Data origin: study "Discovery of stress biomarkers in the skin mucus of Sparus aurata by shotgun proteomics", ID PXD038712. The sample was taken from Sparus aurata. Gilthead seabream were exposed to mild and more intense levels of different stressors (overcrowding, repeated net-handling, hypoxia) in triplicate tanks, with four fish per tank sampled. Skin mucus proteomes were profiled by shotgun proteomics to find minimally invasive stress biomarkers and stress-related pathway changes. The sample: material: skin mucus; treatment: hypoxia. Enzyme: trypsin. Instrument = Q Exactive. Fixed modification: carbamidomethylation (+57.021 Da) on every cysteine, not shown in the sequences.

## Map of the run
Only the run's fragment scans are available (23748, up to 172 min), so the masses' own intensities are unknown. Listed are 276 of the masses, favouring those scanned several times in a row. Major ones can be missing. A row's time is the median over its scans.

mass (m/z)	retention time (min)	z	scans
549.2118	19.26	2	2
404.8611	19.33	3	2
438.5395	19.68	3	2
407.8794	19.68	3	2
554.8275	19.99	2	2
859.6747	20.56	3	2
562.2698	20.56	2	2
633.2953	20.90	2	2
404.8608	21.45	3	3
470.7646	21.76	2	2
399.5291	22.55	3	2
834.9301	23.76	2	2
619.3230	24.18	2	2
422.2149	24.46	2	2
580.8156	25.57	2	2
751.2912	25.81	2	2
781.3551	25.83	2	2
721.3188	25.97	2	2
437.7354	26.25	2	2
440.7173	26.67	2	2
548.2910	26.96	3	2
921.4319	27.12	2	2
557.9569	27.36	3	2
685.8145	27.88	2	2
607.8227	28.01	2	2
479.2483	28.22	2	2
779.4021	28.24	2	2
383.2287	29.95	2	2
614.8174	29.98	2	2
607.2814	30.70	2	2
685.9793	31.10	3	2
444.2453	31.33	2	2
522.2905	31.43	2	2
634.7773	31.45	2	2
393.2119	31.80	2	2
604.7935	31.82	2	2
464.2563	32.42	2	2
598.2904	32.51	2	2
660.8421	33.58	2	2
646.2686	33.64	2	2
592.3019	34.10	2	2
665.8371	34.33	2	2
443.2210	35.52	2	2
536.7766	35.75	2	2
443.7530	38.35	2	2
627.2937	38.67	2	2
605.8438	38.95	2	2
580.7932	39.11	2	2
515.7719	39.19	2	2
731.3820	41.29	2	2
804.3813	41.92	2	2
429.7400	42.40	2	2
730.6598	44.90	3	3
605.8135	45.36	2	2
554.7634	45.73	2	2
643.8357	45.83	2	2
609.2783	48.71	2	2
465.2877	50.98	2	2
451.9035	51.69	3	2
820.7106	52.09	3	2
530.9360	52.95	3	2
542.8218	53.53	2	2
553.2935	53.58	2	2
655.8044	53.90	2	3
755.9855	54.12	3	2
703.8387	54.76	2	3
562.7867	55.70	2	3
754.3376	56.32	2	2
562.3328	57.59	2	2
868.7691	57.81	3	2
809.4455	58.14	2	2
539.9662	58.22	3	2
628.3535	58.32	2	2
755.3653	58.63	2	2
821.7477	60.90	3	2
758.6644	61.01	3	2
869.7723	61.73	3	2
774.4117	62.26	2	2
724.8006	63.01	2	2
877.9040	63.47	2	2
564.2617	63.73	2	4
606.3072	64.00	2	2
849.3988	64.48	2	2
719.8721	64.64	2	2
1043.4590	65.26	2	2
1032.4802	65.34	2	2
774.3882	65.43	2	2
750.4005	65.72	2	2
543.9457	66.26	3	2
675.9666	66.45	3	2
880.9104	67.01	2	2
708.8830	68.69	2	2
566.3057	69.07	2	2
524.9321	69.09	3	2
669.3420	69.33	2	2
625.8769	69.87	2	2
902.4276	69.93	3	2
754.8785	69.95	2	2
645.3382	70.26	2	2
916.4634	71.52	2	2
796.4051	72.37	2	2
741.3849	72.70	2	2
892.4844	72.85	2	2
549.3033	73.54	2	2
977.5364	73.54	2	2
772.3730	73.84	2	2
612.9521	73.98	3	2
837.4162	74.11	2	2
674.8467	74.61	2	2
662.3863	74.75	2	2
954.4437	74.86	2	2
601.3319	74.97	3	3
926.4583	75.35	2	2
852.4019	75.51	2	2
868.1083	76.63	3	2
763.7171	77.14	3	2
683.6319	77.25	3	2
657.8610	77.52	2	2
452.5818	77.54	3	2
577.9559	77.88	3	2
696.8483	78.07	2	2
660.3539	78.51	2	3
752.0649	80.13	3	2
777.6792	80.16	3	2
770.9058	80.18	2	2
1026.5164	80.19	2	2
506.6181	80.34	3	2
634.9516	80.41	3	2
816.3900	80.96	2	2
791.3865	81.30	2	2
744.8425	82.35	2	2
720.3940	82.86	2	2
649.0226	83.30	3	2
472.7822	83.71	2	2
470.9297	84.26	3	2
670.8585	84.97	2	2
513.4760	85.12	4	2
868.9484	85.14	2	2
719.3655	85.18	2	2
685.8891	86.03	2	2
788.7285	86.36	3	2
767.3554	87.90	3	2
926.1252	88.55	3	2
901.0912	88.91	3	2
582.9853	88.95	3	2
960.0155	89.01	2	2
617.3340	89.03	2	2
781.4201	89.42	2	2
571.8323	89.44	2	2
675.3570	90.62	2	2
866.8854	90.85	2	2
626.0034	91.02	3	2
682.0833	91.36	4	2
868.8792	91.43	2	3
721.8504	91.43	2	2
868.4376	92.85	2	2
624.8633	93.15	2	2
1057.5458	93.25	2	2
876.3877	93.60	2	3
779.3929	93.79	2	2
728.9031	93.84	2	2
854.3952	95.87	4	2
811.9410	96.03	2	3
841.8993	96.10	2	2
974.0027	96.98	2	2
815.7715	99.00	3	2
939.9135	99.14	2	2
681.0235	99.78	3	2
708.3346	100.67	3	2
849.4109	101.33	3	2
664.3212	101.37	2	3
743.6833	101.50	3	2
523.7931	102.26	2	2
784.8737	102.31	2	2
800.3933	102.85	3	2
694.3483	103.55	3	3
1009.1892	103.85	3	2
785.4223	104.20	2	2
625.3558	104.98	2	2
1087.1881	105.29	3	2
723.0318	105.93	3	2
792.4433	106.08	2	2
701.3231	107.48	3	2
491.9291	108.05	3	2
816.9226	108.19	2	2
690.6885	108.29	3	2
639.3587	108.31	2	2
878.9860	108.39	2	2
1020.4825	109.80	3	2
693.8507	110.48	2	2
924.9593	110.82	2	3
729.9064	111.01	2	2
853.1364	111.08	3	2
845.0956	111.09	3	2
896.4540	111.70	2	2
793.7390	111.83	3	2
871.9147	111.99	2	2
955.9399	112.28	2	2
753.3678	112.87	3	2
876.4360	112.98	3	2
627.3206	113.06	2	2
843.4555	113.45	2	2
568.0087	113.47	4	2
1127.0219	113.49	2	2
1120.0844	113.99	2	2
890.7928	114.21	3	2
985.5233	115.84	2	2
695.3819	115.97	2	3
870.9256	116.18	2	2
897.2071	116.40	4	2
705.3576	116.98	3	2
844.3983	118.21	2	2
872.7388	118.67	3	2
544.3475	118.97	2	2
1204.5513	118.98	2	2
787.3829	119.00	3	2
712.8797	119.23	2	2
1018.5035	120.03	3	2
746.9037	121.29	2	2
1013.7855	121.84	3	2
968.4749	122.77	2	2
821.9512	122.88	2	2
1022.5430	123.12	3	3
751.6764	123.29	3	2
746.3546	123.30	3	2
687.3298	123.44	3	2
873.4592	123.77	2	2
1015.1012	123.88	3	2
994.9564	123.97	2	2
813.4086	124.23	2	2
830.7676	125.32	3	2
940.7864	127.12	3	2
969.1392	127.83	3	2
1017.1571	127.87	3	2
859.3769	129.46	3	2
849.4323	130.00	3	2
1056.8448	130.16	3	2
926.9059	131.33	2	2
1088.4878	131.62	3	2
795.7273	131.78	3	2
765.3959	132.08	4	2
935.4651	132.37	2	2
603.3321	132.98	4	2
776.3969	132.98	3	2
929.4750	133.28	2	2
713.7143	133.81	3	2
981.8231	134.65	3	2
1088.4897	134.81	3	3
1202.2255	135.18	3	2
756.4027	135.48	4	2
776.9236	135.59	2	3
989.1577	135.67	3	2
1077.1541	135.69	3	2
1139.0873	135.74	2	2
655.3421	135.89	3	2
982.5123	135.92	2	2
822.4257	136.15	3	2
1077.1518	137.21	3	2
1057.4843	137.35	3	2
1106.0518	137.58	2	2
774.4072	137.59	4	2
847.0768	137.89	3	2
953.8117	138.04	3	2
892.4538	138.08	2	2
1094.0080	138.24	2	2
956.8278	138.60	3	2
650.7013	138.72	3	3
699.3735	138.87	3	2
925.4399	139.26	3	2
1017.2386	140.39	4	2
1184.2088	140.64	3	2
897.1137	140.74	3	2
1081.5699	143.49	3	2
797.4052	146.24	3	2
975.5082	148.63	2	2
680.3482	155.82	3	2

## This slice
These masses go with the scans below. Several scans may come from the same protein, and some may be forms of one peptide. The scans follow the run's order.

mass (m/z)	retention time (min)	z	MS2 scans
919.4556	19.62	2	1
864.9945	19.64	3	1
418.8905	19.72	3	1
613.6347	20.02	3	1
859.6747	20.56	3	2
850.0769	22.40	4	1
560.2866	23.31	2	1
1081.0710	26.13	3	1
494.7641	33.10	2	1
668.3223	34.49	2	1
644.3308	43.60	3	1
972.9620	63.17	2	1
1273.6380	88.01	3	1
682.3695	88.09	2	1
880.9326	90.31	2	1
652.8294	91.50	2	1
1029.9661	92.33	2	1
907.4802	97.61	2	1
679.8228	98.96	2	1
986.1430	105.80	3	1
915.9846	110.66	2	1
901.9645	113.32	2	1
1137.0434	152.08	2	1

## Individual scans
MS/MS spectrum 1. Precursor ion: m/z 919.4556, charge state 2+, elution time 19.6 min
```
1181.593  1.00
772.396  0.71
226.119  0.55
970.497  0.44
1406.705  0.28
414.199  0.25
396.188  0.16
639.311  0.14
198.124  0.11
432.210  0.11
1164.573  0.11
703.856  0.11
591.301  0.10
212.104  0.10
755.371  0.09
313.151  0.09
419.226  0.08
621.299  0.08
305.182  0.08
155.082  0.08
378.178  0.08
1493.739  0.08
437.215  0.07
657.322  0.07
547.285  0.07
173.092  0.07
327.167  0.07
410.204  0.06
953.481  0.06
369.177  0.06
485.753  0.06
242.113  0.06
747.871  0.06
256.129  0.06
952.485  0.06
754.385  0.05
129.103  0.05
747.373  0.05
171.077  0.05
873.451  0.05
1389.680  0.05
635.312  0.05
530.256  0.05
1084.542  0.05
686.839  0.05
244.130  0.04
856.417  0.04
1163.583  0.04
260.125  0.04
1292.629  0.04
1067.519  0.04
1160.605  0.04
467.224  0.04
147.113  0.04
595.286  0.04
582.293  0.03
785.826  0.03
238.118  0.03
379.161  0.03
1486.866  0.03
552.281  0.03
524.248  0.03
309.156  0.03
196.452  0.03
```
Assignments:
y1-H2O 129.103
y1 147.113
b2-H2O 155.082
b2 173.092
internal-PN 212.104
b3-H2O 226.119
internal-ATS-H2O 242.113
b3 244.130
internal-ATS 260.125
y3 305.182
internal-PNP 309.156
internal-SPQ 313.151
b4-H2O 327.167
internal-SPQP 410.204
b5-H2O 414.199
y4 419.226
b5 432.210
internal-PQPN 437.215
y9++ 485.753
y5-NH3 530.256
y5 547.285
internal-PTPQQ 552.281
y11-H2O++ 582.293
y11++ 591.301
internal-PQPNPT 635.312
b7-H2O 639.311
b7 657.322
y13++ 703.856
y14++ 747.373
y14++ isotope 747.871
y7-NH3 755.371
y7 772.396
y8-NH3 856.417
y8 873.451
y9-H2O 952.485
y9-H2O isotope 953.481
y9 970.497
y10-NH3 1067.519
y10 1084.542
b12 1163.583
y11-NH3 1164.573
y11 1181.593
y12-NH3 1292.629
y13-NH3 1389.680
y13 1406.705
y14 1493.739
Sequence: ATATSPQPNPTPQQNGTK, 0.99
Protein: Translocase of outer mitochondrial membrane 34 (tomm34, A0A671URR4)

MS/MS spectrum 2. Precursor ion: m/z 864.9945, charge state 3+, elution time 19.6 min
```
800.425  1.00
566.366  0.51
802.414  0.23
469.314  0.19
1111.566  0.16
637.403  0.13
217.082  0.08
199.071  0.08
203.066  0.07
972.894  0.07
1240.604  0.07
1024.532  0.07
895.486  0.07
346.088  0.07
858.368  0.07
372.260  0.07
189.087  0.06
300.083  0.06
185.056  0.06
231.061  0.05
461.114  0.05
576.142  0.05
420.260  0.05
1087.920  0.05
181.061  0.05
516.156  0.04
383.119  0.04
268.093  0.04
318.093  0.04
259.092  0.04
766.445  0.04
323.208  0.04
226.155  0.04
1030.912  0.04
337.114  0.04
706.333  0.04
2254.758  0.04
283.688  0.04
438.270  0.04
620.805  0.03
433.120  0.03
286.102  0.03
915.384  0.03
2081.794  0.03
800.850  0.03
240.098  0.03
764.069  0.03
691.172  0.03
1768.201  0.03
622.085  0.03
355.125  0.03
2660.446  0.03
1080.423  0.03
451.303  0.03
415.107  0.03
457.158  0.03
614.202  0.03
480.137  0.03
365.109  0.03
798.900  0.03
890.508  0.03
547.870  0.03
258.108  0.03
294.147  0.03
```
Assignments:
a2 189.087
b2-H2O 199.071
b2 217.082
y5++ 283.688
b3-H2O 286.102
internal-SDD-H2O 300.083
internal-SDD 318.093
internal-PPK 323.208
internal-DDD 346.088
y3 372.260
internal-PPPK 420.260
internal-SDDD 433.120
y4-H2O 451.303
internal-DDDD 461.114
y4 469.314
b5-H2O 516.156
y5 566.366
y11++ 620.805
y6 637.403
y7 766.445
y8 895.486
y16++ 915.384
y17++ 972.894
y9 1024.532
y19++ 1087.920
y10 1111.566
y11 1240.604
Sequence: ESSDDDDDDDDEESEEEAPPPKK, 0.99
Protein: Nucleolin (ncl, A0A671Z3U5)

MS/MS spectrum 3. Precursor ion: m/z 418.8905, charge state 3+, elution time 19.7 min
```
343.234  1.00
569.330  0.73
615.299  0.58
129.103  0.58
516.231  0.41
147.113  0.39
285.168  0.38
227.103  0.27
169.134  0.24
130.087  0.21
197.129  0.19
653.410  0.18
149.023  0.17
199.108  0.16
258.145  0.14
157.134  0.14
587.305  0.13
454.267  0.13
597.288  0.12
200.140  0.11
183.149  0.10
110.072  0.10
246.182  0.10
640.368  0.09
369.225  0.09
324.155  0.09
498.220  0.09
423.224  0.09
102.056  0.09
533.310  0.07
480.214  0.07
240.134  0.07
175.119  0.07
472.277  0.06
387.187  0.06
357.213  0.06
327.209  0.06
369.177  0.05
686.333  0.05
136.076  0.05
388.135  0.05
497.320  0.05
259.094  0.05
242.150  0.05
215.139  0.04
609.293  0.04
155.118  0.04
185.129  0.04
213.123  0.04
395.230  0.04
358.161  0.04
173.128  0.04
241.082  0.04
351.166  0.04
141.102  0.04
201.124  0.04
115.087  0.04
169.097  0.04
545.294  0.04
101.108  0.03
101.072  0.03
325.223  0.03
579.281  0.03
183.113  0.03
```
Assignments:
a1 101.108
immonium E 102.056
y1-H2O 129.103
y1-NH3 130.087
internal-AP-CO 141.102
y1 147.113
internal-AP 169.097
internal-PV-CO 169.134
internal-PV 197.129
internal-PE-CO 199.108
internal-PE 227.103
b2-H2O 240.134
internal-EE-H2O 241.082
y2 246.182
b2 258.145
internal-EE 259.094
y5++ 285.168
internal-PEP 324.155
y3-H2O 325.223
y3 343.234
internal-EEV 358.161
b3-H2O 369.177
b3 387.187
internal-EEE 388.135
internal-PEPV 423.224
y4-H2O 454.267
y4 472.277
b4-H2O 498.220
b4 516.231
y5 569.330
a5 587.305
b5-H2O 597.288
b5 615.299
y6 640.368
b6 686.333
Sequence: KEEEVAPEPVK, 0.99
Protein: Zinc finger protein 185 with LIM domain (znf185, A0A671VRK1)
Probably mixed in: AIGVKPPR/2 at m/z 419.27, with y1 175.119, b2 185.129, b3 242.150, y3 369.225, y4 497.320, y6 653.410

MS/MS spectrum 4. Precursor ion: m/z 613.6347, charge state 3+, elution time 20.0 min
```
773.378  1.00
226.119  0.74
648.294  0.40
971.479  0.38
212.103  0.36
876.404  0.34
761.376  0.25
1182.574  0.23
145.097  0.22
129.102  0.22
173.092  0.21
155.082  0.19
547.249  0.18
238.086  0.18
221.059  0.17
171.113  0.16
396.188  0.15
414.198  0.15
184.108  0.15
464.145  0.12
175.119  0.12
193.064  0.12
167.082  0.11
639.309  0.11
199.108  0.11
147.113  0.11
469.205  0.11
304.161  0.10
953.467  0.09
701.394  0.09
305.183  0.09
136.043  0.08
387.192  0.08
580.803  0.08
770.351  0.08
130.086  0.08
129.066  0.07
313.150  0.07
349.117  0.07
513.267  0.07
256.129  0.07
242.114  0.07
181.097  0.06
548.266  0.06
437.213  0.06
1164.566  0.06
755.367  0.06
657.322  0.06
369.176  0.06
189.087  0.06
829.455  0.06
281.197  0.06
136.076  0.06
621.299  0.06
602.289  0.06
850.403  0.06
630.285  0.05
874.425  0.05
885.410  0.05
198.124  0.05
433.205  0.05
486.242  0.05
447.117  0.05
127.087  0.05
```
Compared with scan 1, the neutral mass is about 0.99 Da heavier. Shared peaks include scan 1's b2, b7, y1 and y3. Moved by the same mass, divided by the ion's charge: scan 1's y5 to 548.266, y7 to 773.378, y8 to 874.425, y9 to 971.479, y9++ to 486.242.
Assignments:
y1-H2O 129.102
y1-NH3 130.086
a2 145.097
y1 147.113
b2-H2O 155.082
internal-PT-CO 171.113
b2 173.092
internal-PT-H2O 181.097
internal-PN-CO 184.108
internal-TS 189.087
internal-PT 199.108
internal-PN 212.103
b3-H2O 226.119
y3 305.183
internal-SPQ 313.150
y7++ 387.192
b5-H2O 414.198
internal-PQPN 437.213
internal-PQQN[Deamidated] 469.205
y9++ 486.242
y5 548.266
b7-H2O 639.309
b7 657.322
y7-H2O 755.367
y7 773.378
b9-H2O 850.403
y8 874.425
y9-H2O 953.467
y9 971.479
y11-H2O 1164.566
y11 1182.574
Sequence: ATATSPQPNPTPQQN[Deamidated]GTK, 0.85
Protein: Translocase of outer mitochondrial membrane 34 (tomm34, A0A671URR4)

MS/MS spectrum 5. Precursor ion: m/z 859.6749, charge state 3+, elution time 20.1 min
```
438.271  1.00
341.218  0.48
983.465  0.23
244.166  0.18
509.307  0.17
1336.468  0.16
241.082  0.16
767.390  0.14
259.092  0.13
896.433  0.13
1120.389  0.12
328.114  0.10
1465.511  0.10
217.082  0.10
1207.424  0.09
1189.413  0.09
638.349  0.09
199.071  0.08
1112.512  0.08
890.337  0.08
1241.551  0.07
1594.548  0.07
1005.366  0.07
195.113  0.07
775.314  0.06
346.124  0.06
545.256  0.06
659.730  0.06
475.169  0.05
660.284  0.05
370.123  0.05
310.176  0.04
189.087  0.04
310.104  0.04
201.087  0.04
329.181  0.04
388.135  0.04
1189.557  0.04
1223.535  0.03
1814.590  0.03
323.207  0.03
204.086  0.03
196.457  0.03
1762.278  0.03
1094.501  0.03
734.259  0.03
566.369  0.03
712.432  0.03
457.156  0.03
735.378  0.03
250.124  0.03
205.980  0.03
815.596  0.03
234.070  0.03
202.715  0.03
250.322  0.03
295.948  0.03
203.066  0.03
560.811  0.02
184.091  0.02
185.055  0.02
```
Assignments:
internal-DS-H2O 185.055
internal-ES-CO 189.087
internal-PP 195.113
internal-ES-H2O 199.071
internal-AE 201.087
internal-DS 203.066
internal-ES 217.082
internal-EE-H2O 241.082
y2 244.166
internal-EE 259.092
y3-H2O 323.207
internal-ESE-H2O 328.114
b3 329.181
y3 341.218
internal-ESE 346.124
internal-EEE-H2O 370.123
internal-EEE 388.135
y4 438.271
internal-SEEE 475.169
y5 509.307
b5 545.256
y6 638.349
b12-H2O++ 659.730
b6 660.284
y7 767.390
b7 775.314
b8 890.337
y8 896.433
y9 983.465
b9 1005.366
y10-H2O 1094.501
y10 1112.512
b10 1120.389
b11-H2O 1189.413
b11 1207.424
y11-H2O 1223.535
y11 1241.551
b12 1336.468
b13 1465.511
b14 1594.548
Sequence: KAESEDDDDDSEEESEEEAPPPK, 0.99
Protein: Nucleolin (ncl, A0A671Z3U5)

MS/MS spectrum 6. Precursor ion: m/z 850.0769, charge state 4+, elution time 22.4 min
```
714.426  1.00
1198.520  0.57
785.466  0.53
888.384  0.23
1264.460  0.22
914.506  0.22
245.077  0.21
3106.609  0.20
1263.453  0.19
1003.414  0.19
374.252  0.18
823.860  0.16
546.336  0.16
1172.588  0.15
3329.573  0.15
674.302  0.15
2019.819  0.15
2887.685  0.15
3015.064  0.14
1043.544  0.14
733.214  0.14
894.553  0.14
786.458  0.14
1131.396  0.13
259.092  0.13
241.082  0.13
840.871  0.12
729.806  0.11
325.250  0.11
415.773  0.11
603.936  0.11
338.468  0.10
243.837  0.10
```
Assignments:
internal-EE-H2O 241.082
internal-ED 245.077
internal-EE 259.092
y3 374.252
y5 546.336
b6 674.302
y7 714.426
y8 785.466
y15++ 823.860
y16++ 888.384
y9 914.506
y18++ 1003.414
y10 1043.544
b10-NH3 1131.396
y11 1172.588
b11 1263.453
b11 isotope 1264.460
Sequence: AKEESEEDDDDEDDEDDDEEEEAPATAAKR, 0.90
Protein: Nucleolin (ncl, A0A671Z3U5)

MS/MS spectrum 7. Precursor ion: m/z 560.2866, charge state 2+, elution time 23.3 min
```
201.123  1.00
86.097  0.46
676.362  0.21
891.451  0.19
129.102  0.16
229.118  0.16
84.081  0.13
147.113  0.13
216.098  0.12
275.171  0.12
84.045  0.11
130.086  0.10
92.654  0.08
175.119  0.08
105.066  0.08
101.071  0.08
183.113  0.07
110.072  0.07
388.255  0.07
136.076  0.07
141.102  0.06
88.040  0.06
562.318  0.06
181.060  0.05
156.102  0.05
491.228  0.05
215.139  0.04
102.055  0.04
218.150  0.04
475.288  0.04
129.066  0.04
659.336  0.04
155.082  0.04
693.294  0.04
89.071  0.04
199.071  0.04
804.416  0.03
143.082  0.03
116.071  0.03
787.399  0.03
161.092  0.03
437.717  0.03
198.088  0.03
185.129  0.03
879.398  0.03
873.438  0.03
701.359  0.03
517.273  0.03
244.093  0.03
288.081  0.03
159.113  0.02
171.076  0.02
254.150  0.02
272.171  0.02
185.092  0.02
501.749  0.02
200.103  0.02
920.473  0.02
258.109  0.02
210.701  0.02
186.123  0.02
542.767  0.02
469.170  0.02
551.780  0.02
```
Assignments:
immonium Q-NH3 84.045
immonium K-NH3 84.081
immonium L/I 86.097
a1 88.040
immonium Q 101.071
internal-GA 129.066
y1-H2O 129.102
y1-NH3 130.086
y1 147.113
internal-SQ-H2O 198.088
a2 201.123
internal-SQ 216.098
y2 218.150
b2 229.118
y3 275.171
y4 388.255
y9-NH3++ 437.717
y5 475.288
y6 562.318
y7-NH3 659.336
y7 676.362
y8-NH3 787.399
y8 804.416
y9-H2O 873.438
y9 891.451
Sequence: DISQNSSIGAK, 0.99
Protein: 5'-3' exoribonuclease (XRN2, A0A671WZZ8)

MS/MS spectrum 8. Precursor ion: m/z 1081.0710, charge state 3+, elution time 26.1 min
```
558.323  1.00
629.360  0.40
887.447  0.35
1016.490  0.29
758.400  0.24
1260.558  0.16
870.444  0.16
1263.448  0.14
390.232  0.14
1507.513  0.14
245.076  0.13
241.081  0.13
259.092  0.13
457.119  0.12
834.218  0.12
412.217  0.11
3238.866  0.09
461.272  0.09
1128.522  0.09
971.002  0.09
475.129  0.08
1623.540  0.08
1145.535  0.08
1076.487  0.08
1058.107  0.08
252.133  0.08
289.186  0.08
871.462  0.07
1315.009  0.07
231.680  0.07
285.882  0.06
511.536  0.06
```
Compared with scan 6, this peptide measures about 156.09 Da lighter. The peaks in common include that scan's b11. Shifted by that mass: scan 6's y10 to 887.447 (y9 here), y11 to 1016.490 (y10 here).
Assignments:
internal-EE-H2O 241.081
internal-ED 245.076
internal-EE 259.092
y3 289.186
y4 390.232
internal-PATAA 412.217
y5 461.272
internal-EDDD 475.129
y6 558.323
y7 629.360
y8 758.400
y9 887.447
y10 1016.490
y11 1145.535
y12 1260.558
b11 1263.448
b13 1507.513
Sequence: AKEESEEDDDDEDDEDDDEEEEAPATAAK, 0.90
Protein: Nucleolin (ncl, A0A671Z3U5)

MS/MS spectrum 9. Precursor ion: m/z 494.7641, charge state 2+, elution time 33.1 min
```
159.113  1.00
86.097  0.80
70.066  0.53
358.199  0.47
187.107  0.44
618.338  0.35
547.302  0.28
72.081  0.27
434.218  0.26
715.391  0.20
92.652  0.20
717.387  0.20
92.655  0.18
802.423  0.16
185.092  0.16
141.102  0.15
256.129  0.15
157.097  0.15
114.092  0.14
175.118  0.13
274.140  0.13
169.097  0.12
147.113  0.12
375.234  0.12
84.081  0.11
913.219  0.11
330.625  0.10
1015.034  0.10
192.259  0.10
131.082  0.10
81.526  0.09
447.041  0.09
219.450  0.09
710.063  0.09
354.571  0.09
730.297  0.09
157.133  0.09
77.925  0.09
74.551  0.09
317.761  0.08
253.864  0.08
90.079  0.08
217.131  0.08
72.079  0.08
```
Assignments:
immonium P 70.066
immonium V 72.081
immonium L/I 86.097
internal-SP-CO 157.097
a2 159.113
b2-H2O 169.097
y1 175.118
internal-SP 185.092
b2 187.107
b3-H2O 256.129
b3 274.140
y6++ 358.199
y3 434.218
y4 547.302
y5 618.338
y6 715.391
y7 802.423
Sequence: SVSPALVCR, 0.99
Protein: Cullin-associated and neddylation-dissociated 1 (CAND1, A0A671W972)

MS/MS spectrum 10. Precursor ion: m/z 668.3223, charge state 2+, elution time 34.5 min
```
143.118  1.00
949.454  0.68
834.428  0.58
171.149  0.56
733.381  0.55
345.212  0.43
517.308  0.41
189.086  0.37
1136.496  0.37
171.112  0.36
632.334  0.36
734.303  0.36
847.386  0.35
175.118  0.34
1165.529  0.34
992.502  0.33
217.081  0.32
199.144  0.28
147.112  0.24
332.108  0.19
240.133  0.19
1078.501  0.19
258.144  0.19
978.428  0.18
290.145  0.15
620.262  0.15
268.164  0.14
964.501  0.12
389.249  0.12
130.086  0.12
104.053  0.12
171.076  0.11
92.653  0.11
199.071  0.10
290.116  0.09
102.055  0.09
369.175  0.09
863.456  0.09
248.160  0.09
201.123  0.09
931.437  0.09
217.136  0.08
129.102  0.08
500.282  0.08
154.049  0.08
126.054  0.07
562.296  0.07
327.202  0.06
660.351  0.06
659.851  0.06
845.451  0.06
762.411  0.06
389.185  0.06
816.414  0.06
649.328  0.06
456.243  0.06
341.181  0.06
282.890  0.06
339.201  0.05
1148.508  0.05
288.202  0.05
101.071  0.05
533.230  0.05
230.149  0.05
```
Assignments:
immonium Q 101.071
immonium E 102.055
a2 143.118
b2 171.112
y1 175.118
internal-SE-CO 189.086
internal-SE-H2O 199.071
internal-LS 201.123
internal-SE 217.081
a3 230.149
b3-H2O 240.133
b3 258.144
y2 288.202
internal-SED 332.108
b4-H2O 369.175
y3 389.249
y4-NH3 500.282
y4 517.308
y5 632.334
y6 733.381
y7-H2O 816.414
y7 834.428
y8-H2O 931.437
y8 949.454
y9 1078.501
y10-NH3 1148.508
y10 1165.529
Sequence: GLSEDTTDQTLR, 0.99
Protein: Nucleolin (ncl, A0A671Z3U5)

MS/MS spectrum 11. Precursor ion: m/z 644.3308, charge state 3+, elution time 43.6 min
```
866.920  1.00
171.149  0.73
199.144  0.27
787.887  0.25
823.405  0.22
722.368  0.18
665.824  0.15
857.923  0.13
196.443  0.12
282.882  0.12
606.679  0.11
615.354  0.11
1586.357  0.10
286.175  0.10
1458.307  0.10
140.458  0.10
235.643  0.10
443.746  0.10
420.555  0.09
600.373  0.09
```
Assignments:
a2 171.149
b2 199.144
b3 286.175
y8++ 443.746
y6 615.354
y12++ 665.824
y13++ 722.368
y14++ 787.887
y15++ 823.405
y16-H2O++ 857.923
y16++ 866.920
Sequence: VVSAMINSQDDRGVVQGR, 0.90
Protein: Protein-glutamine gamma-glutamyltransferase 2 (A0A671URP0)

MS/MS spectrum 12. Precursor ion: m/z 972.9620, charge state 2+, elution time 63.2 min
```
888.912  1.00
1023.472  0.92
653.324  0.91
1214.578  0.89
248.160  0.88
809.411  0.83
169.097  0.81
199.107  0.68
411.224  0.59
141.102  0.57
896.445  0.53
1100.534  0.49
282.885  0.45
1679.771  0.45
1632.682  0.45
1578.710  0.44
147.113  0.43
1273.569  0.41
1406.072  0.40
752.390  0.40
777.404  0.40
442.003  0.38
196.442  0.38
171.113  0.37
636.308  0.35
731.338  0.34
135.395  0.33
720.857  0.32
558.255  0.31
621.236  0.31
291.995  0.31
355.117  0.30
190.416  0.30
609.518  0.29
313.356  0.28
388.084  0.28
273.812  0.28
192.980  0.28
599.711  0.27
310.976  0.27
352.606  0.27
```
Assignments:
a2 141.102
y1 147.113
b2 169.097
internal-PT-CO 171.113
internal-PT 199.107
y2 248.160
y3 411.224
y5 653.324
b7 731.338
y6 752.390
y7 809.411
y16++ 888.912
y8 896.445
y10 1100.534
y11 1214.578
y14 1578.710
y15 1679.771
Sequence: PAPTSNYNGFSGVNQYTK, 0.99
Protein: Zinc finger protein 185 with LIM domain (znf185, A0A671VRK1)

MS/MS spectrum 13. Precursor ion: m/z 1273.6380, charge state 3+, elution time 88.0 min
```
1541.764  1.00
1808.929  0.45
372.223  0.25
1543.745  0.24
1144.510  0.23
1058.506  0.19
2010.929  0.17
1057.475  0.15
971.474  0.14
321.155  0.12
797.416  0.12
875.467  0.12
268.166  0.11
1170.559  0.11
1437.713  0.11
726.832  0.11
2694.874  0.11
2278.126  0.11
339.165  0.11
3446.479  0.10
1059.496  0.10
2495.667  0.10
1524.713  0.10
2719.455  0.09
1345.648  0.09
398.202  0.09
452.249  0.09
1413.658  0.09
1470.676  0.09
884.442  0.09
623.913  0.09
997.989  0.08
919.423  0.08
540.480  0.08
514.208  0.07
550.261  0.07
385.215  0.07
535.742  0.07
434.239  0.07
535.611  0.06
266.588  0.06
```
Assignments:
internal-PAV 268.166
y3 372.223
b3 385.215
internal-PASAA 398.202
b14-H2O++ 726.832
y7 797.416
y8 884.442
y9 971.474
b9 1057.475
y10 1058.506
b10 1144.510
y13 1345.648
y30-NH3++ 1437.713
b14 1470.676
y15 1541.764
y18 1808.929
b20 2010.929
b23 2278.126
Sequence: RVEIADDEESPASAAPASTLPAVPVTSVSSSPQAEPQK, 0.90
Protein: Zinc finger protein 185 with LIM domain (znf185, A0A671VRK1)

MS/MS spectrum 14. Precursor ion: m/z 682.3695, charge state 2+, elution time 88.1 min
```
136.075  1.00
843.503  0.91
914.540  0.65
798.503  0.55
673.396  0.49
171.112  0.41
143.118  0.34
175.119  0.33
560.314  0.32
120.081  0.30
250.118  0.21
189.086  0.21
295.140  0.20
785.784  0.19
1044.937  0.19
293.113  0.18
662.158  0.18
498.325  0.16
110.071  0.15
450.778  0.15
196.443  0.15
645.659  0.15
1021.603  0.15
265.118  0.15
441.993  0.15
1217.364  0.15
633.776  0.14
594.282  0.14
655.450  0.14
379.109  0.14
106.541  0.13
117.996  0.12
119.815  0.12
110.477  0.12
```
Assignments:
immonium Y 136.075
internal-GI-CO 143.118
internal-GI 171.112
y1 175.119
y5 560.314
y6 673.396
y8 843.503
y9 914.540
Sequence: ATNYAGILSQGLR, 0.90
Protein: Poly [ADP-ribose] polymerase (PARP1, A0A671XE96)

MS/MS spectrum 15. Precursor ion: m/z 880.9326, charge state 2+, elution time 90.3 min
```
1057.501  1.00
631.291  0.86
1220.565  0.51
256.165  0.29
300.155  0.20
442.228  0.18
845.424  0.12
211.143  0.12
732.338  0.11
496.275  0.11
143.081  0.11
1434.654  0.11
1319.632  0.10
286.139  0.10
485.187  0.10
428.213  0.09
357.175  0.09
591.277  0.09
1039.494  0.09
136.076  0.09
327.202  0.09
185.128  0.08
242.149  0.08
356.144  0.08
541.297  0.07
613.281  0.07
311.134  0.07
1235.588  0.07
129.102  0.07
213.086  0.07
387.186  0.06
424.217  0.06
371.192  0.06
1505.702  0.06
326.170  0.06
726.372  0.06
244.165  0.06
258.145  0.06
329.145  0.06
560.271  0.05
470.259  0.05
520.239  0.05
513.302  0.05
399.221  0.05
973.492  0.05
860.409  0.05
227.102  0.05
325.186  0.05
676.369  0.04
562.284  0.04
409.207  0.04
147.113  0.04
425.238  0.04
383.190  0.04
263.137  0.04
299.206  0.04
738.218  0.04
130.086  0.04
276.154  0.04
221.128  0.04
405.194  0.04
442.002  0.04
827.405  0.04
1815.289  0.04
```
Assignments:
y1-H2O 129.102
y1-NH3 130.086
immonium Y 136.076
b2 143.081
y1 147.113
internal-AL 185.128
internal-PD 213.086
internal-PE 227.102
b3 256.165
y2-H2O 258.145
internal-VY 263.137
y2 276.154
internal-ADV 286.139
a4 299.206
internal-LAD 300.155
internal-PDL 326.170
b4 327.202
internal-PEE 356.144
internal-ALAD 371.192
y3-H2O 387.186
internal-LADV 399.221
y3 405.194
b5-H2O 424.217
b5 442.228
internal-PEEE 485.187
a6 513.302
b6 541.297
y5-H2O 613.281
y5 631.291
y6 732.338
y7-H2O 827.405
y7 845.424
y9-H2O 1039.494
y9 1057.501
y10 1220.565
y11 1319.632
y12 1434.654
y13 1505.702
Sequence: AALADVYPDLTPEEEK, 0.99
Protein: 5'-3' exoribonuclease (XRN2, A0A671WZZ8)

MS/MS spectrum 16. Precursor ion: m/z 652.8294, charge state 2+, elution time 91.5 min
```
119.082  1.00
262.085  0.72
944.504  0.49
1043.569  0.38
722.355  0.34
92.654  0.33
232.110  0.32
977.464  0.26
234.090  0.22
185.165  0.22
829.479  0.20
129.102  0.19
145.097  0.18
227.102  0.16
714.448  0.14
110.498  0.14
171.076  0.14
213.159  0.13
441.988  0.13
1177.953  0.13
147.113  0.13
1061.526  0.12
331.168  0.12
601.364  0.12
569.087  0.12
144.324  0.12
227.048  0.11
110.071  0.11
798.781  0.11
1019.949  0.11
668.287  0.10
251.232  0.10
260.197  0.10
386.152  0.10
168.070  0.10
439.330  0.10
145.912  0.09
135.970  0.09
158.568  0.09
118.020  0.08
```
Assignments:
y1-H2O 129.102
y1 147.113
a2 234.090
y2 260.197
b2 262.085
y5 601.364
y6 714.448
y7 829.479
y8 944.504
y9 1043.569
Sequence: TCVDDLNNLLK, 0.99
Protein: Translocase of outer mitochondrial membrane 34 (tomm34, A0A671URR4)

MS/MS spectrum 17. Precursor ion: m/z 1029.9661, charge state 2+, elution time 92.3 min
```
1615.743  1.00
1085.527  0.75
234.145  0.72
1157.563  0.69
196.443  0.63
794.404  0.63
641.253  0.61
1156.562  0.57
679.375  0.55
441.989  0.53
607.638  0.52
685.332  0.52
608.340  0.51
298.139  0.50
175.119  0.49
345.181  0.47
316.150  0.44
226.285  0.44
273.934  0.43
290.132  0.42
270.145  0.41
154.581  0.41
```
Assignments: no ion series assigned
Sequence: unknown

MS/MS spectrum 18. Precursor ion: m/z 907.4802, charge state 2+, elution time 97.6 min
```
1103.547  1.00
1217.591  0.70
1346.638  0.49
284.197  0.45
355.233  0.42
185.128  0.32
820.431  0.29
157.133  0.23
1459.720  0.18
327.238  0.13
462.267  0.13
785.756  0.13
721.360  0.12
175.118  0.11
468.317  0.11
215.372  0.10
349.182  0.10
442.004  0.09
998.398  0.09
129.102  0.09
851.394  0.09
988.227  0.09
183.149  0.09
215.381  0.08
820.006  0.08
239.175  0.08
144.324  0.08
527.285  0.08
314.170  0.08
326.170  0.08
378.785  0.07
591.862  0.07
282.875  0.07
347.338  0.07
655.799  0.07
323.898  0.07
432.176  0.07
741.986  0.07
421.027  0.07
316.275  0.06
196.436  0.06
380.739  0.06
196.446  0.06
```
Assignments:
a2 157.133
y1 175.118
b2 185.128
b3 284.197
internal-AIE 314.170
a4 327.238
y3 349.182
b4 355.233
y4 462.267
b5 468.317
y6 721.360
y7 820.431
y10 1103.547
y11 1217.591
y12 1346.638
y13 1459.720
Sequence: AIVAIENPADVCVISSR, 0.99
Protein: Small ribosomal subunit protein uS2 (rpsa, Q4QY71)

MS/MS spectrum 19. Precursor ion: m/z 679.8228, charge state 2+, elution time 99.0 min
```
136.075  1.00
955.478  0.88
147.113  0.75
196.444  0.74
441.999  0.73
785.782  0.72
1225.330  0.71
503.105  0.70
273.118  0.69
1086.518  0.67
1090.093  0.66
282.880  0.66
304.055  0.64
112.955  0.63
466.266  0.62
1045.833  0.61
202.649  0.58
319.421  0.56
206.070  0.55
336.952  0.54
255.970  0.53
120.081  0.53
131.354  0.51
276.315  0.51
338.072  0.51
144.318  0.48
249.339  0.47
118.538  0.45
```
Assignments:
immonium F 120.081
immonium Y 136.075
y1 147.113
b3 273.118
y4 466.266
y8 955.478
y9 1086.518
Sequence: NSAMDNFLGVYK, 0.90
Protein: Poly [ADP-ribose] polymerase (PARP1, A0A671XE96)

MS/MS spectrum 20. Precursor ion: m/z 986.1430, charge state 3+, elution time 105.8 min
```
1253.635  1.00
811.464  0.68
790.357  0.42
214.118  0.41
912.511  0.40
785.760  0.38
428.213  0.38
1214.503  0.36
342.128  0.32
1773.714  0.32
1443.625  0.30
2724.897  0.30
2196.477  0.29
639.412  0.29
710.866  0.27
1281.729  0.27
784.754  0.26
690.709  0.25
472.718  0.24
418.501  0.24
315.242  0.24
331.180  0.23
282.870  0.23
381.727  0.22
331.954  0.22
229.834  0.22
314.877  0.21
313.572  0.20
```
Assignments:
internal-PED 342.128
b8 790.357
y7 811.464
y8 912.511
y11 1253.635
Sequence: M[Oxidation]VVGQAGMPGPAGGLGGSYPEDTPPIETVR, 0.30; MVVGQAGM[Oxidation]PGPAGGLGGSYPEDTPPIETVR, 0.30
Protein: Alpha-2-macroglobulin bait region domain-containing protein (LOC115568978, A0A671UBV1), if the peptide is right

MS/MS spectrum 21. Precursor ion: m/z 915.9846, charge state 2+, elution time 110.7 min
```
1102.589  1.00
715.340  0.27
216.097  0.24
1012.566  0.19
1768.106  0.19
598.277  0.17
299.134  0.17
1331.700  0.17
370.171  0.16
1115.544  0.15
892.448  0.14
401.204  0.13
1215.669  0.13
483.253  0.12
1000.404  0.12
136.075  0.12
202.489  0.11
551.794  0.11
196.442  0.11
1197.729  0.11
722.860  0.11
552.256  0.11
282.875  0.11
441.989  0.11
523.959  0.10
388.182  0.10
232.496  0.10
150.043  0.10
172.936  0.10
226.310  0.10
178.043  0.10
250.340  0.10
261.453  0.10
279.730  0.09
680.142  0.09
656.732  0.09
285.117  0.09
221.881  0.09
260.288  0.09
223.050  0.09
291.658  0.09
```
Assignments:
b2 216.097
b3-H2O 299.134
b4-H2O 370.171
b4 388.182
internal-TALD 401.204
b5-H2O 483.253
y9++ 551.794
b6-H2O 598.277
internal-PLDQNF 715.340
y7 892.448
y9 1102.589
y10 1215.669
Sequence: SQTALDIPLDQNFIQK, 0.90
Protein: NAD kinase 2, mitochondrial (NADK2, A0A671UWC1)

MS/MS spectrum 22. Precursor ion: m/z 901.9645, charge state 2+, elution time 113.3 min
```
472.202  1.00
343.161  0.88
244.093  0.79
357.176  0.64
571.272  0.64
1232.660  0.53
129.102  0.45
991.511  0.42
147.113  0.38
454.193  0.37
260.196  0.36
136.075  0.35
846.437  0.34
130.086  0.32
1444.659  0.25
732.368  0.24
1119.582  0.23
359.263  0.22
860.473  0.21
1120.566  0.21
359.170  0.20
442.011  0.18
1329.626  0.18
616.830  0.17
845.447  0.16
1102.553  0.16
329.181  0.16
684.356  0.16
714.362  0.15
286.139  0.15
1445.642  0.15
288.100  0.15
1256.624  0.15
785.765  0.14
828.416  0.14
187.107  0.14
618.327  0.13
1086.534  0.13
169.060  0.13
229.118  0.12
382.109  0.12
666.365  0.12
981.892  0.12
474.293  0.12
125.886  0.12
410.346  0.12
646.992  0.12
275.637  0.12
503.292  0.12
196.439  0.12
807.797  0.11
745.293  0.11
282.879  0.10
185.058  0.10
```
Assignments:
y1-H2O 129.102
y1-NH3 130.086
y1 147.113
b2-H2O 169.060
internal-LD 229.118
b3 244.093
y2 260.196
internal-GLD 286.139
a4 329.181
internal-GGLD 343.161
b4 357.176
y3 359.263
b5-H2O 454.193
b5 472.202
y4 474.293
b6 571.272
y10++ 616.830
y11++ 666.365
b7 684.356
y6-H2O 714.362
y7 860.473
y8 991.511
y9-NH3 1102.553
y10 1232.660
b12 1329.626
b13 1444.659
Sequence: [Acetyl]-SGGLDVLQMKEEDVLK, 0.99
Protein: Small ribosomal subunit protein uS2 (rpsa, Q4QY71)

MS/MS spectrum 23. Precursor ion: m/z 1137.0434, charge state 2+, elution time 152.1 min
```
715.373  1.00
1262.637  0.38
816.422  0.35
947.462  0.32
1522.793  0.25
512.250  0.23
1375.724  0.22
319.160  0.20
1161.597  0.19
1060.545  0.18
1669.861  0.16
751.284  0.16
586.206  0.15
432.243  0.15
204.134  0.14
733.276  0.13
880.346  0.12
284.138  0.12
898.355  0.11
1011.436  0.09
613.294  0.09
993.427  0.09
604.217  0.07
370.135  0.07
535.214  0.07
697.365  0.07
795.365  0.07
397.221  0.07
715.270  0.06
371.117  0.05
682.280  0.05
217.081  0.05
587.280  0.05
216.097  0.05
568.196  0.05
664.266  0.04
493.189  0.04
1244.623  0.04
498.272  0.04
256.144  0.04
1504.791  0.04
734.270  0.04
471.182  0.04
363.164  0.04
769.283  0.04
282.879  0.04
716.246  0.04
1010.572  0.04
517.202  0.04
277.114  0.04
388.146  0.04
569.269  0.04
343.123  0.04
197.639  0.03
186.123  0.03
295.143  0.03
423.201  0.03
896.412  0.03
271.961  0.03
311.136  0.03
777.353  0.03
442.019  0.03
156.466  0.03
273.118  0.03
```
Assignments:
y2-H2O 186.123
y2 204.134
internal-TN 216.097
b2 217.081
internal-PW-CO 256.144
internal-TNG 273.118
internal-PW 284.138
internal-FF 295.143
y3 319.160
b4-H2O 370.135
b4-NH3 371.117
b4 388.146
internal-PWL 397.221
y4 432.243
internal-TPWL 498.272
internal-PWLD 512.250
internal-PWLDG 569.269
b6-H2O 586.206
b6 604.217
y6-H2O 697.365
y6 715.373
b7-H2O 733.276
b7 751.284
y7 816.422
b8-H2O 880.346
b8 898.355
y8 947.462
b9-H2O 993.427
b9 1011.436
y9 1060.545
y10 1161.597
y11-H2O 1244.623
y11 1262.637
y12 1375.724
y13-H2O 1504.791
y13 1522.793
y14 1669.861
Sequence: DTNGSQ[Deamidated]FFITTIMTPWLDGK, 0.60; DTN[Deamidated]GSQFFITTIMTPWLDGK, 0.35
Protein: Peptidyl-prolyl cis-trans isomerase (PPIB, A0A671WUB1)

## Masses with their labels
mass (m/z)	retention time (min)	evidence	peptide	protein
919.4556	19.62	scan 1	ATATSPQPNPTPQQNGTK	tomm34
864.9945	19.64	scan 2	ESSDDDDDDDDEESEEEAPPPKK	ncl
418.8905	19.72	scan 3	KEEEVAPEPVK	znf185
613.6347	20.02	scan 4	ATATSPQPNPTPQQN[Deamidated]GTK	tomm34
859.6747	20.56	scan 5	KAESEDDDDDSEEESEEEAPPPK	ncl
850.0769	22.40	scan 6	AKEESEEDDDDEDDEDDDEEEEAPATAAKR	ncl
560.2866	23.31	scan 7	DISQNSSIGAK	XRN2
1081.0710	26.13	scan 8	AKEESEEDDDDEDDEDDDEEEEAPATAAK	ncl
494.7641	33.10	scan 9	SVSPALVCR	CAND1
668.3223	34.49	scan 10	GLSEDTTDQTLR	ncl
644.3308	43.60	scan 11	VVSAMINSQDDRGVVQGR	Protein-glutamine gamma-glutamyltransferase 2 (A0A671URP0)
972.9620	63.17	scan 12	PAPTSNYNGFSGVNQYTK	znf185
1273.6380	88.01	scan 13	RVEIADDEESPASAAPASTLPAVPVTSVSSSPQAEPQK	znf185
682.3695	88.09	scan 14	ATNYAGILSQGLR	PARP1
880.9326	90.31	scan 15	AALADVYPDLTPEEEK	XRN2
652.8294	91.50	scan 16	TCVDDLNNLLK	tomm34
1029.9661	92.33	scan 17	unassigned	-
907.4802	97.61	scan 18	AIVAIENPADVCVISSR	rpsa
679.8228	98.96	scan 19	NSAMDNFLGVYK	PARP1
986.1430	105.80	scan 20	M[Oxidation]VVGQAGMPGPAGGLGGSYPEDTPPIETVR (only a guess)	Alpha-2-macroglobulin bait region domain-containing protein (A0A671UBV1), if the peptide is right
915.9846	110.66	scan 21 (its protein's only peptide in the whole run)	SQTALDIPLDQNFIQK	NADK2 (rests on one peptide)
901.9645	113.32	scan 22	[Acetyl]-SGGLDVLQMKEEDVLK	rpsa
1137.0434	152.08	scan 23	DTNGSQ[Deamidated]FFITTIMTPWLDGK (site uncertain)	PPIB

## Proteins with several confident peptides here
- Scans 1, 4 and 16: 2 peptides of Translocase of outer mitochondrial membrane 34 (tomm34, A0A671URR4). These scans cover residues 169-186 and 287-297 of its 316 residues.
- Scans 2, 5, 6, 8 and 10: 5 peptides of Nucleolin (ncl, A0A671Z3U5). These scans cover residues 66-88, 148-170, 218-247 and 541-552 of its 694 residues.
- Scans 3, 12 and 13: 3 peptides of Zinc finger protein 185 with LIM domain (znf185, A0A671VRK1). These scans cover residues 95-112, 187-224 and 250-260 of its 1139 residues.
- Scans 7 and 15: 2 peptides of 5'-3' exoribonuclease (XRN2, A0A671WZZ8). These scans cover residues 672-687 and 756-766 of its 971 residues.
- Scans 14 and 19: 2 peptides of Poly [ADP-ribose] polymerase (PARP1, A0A671XE96). These scans cover residues 608-619 and 866-878 of its 1014 residues.
- Scans 18 and 22: 2 peptides of Small ribosomal subunit protein uS2 (rpsa, Q4QY71). These scans cover residues 2-17 and 64-80 of its 304 residues.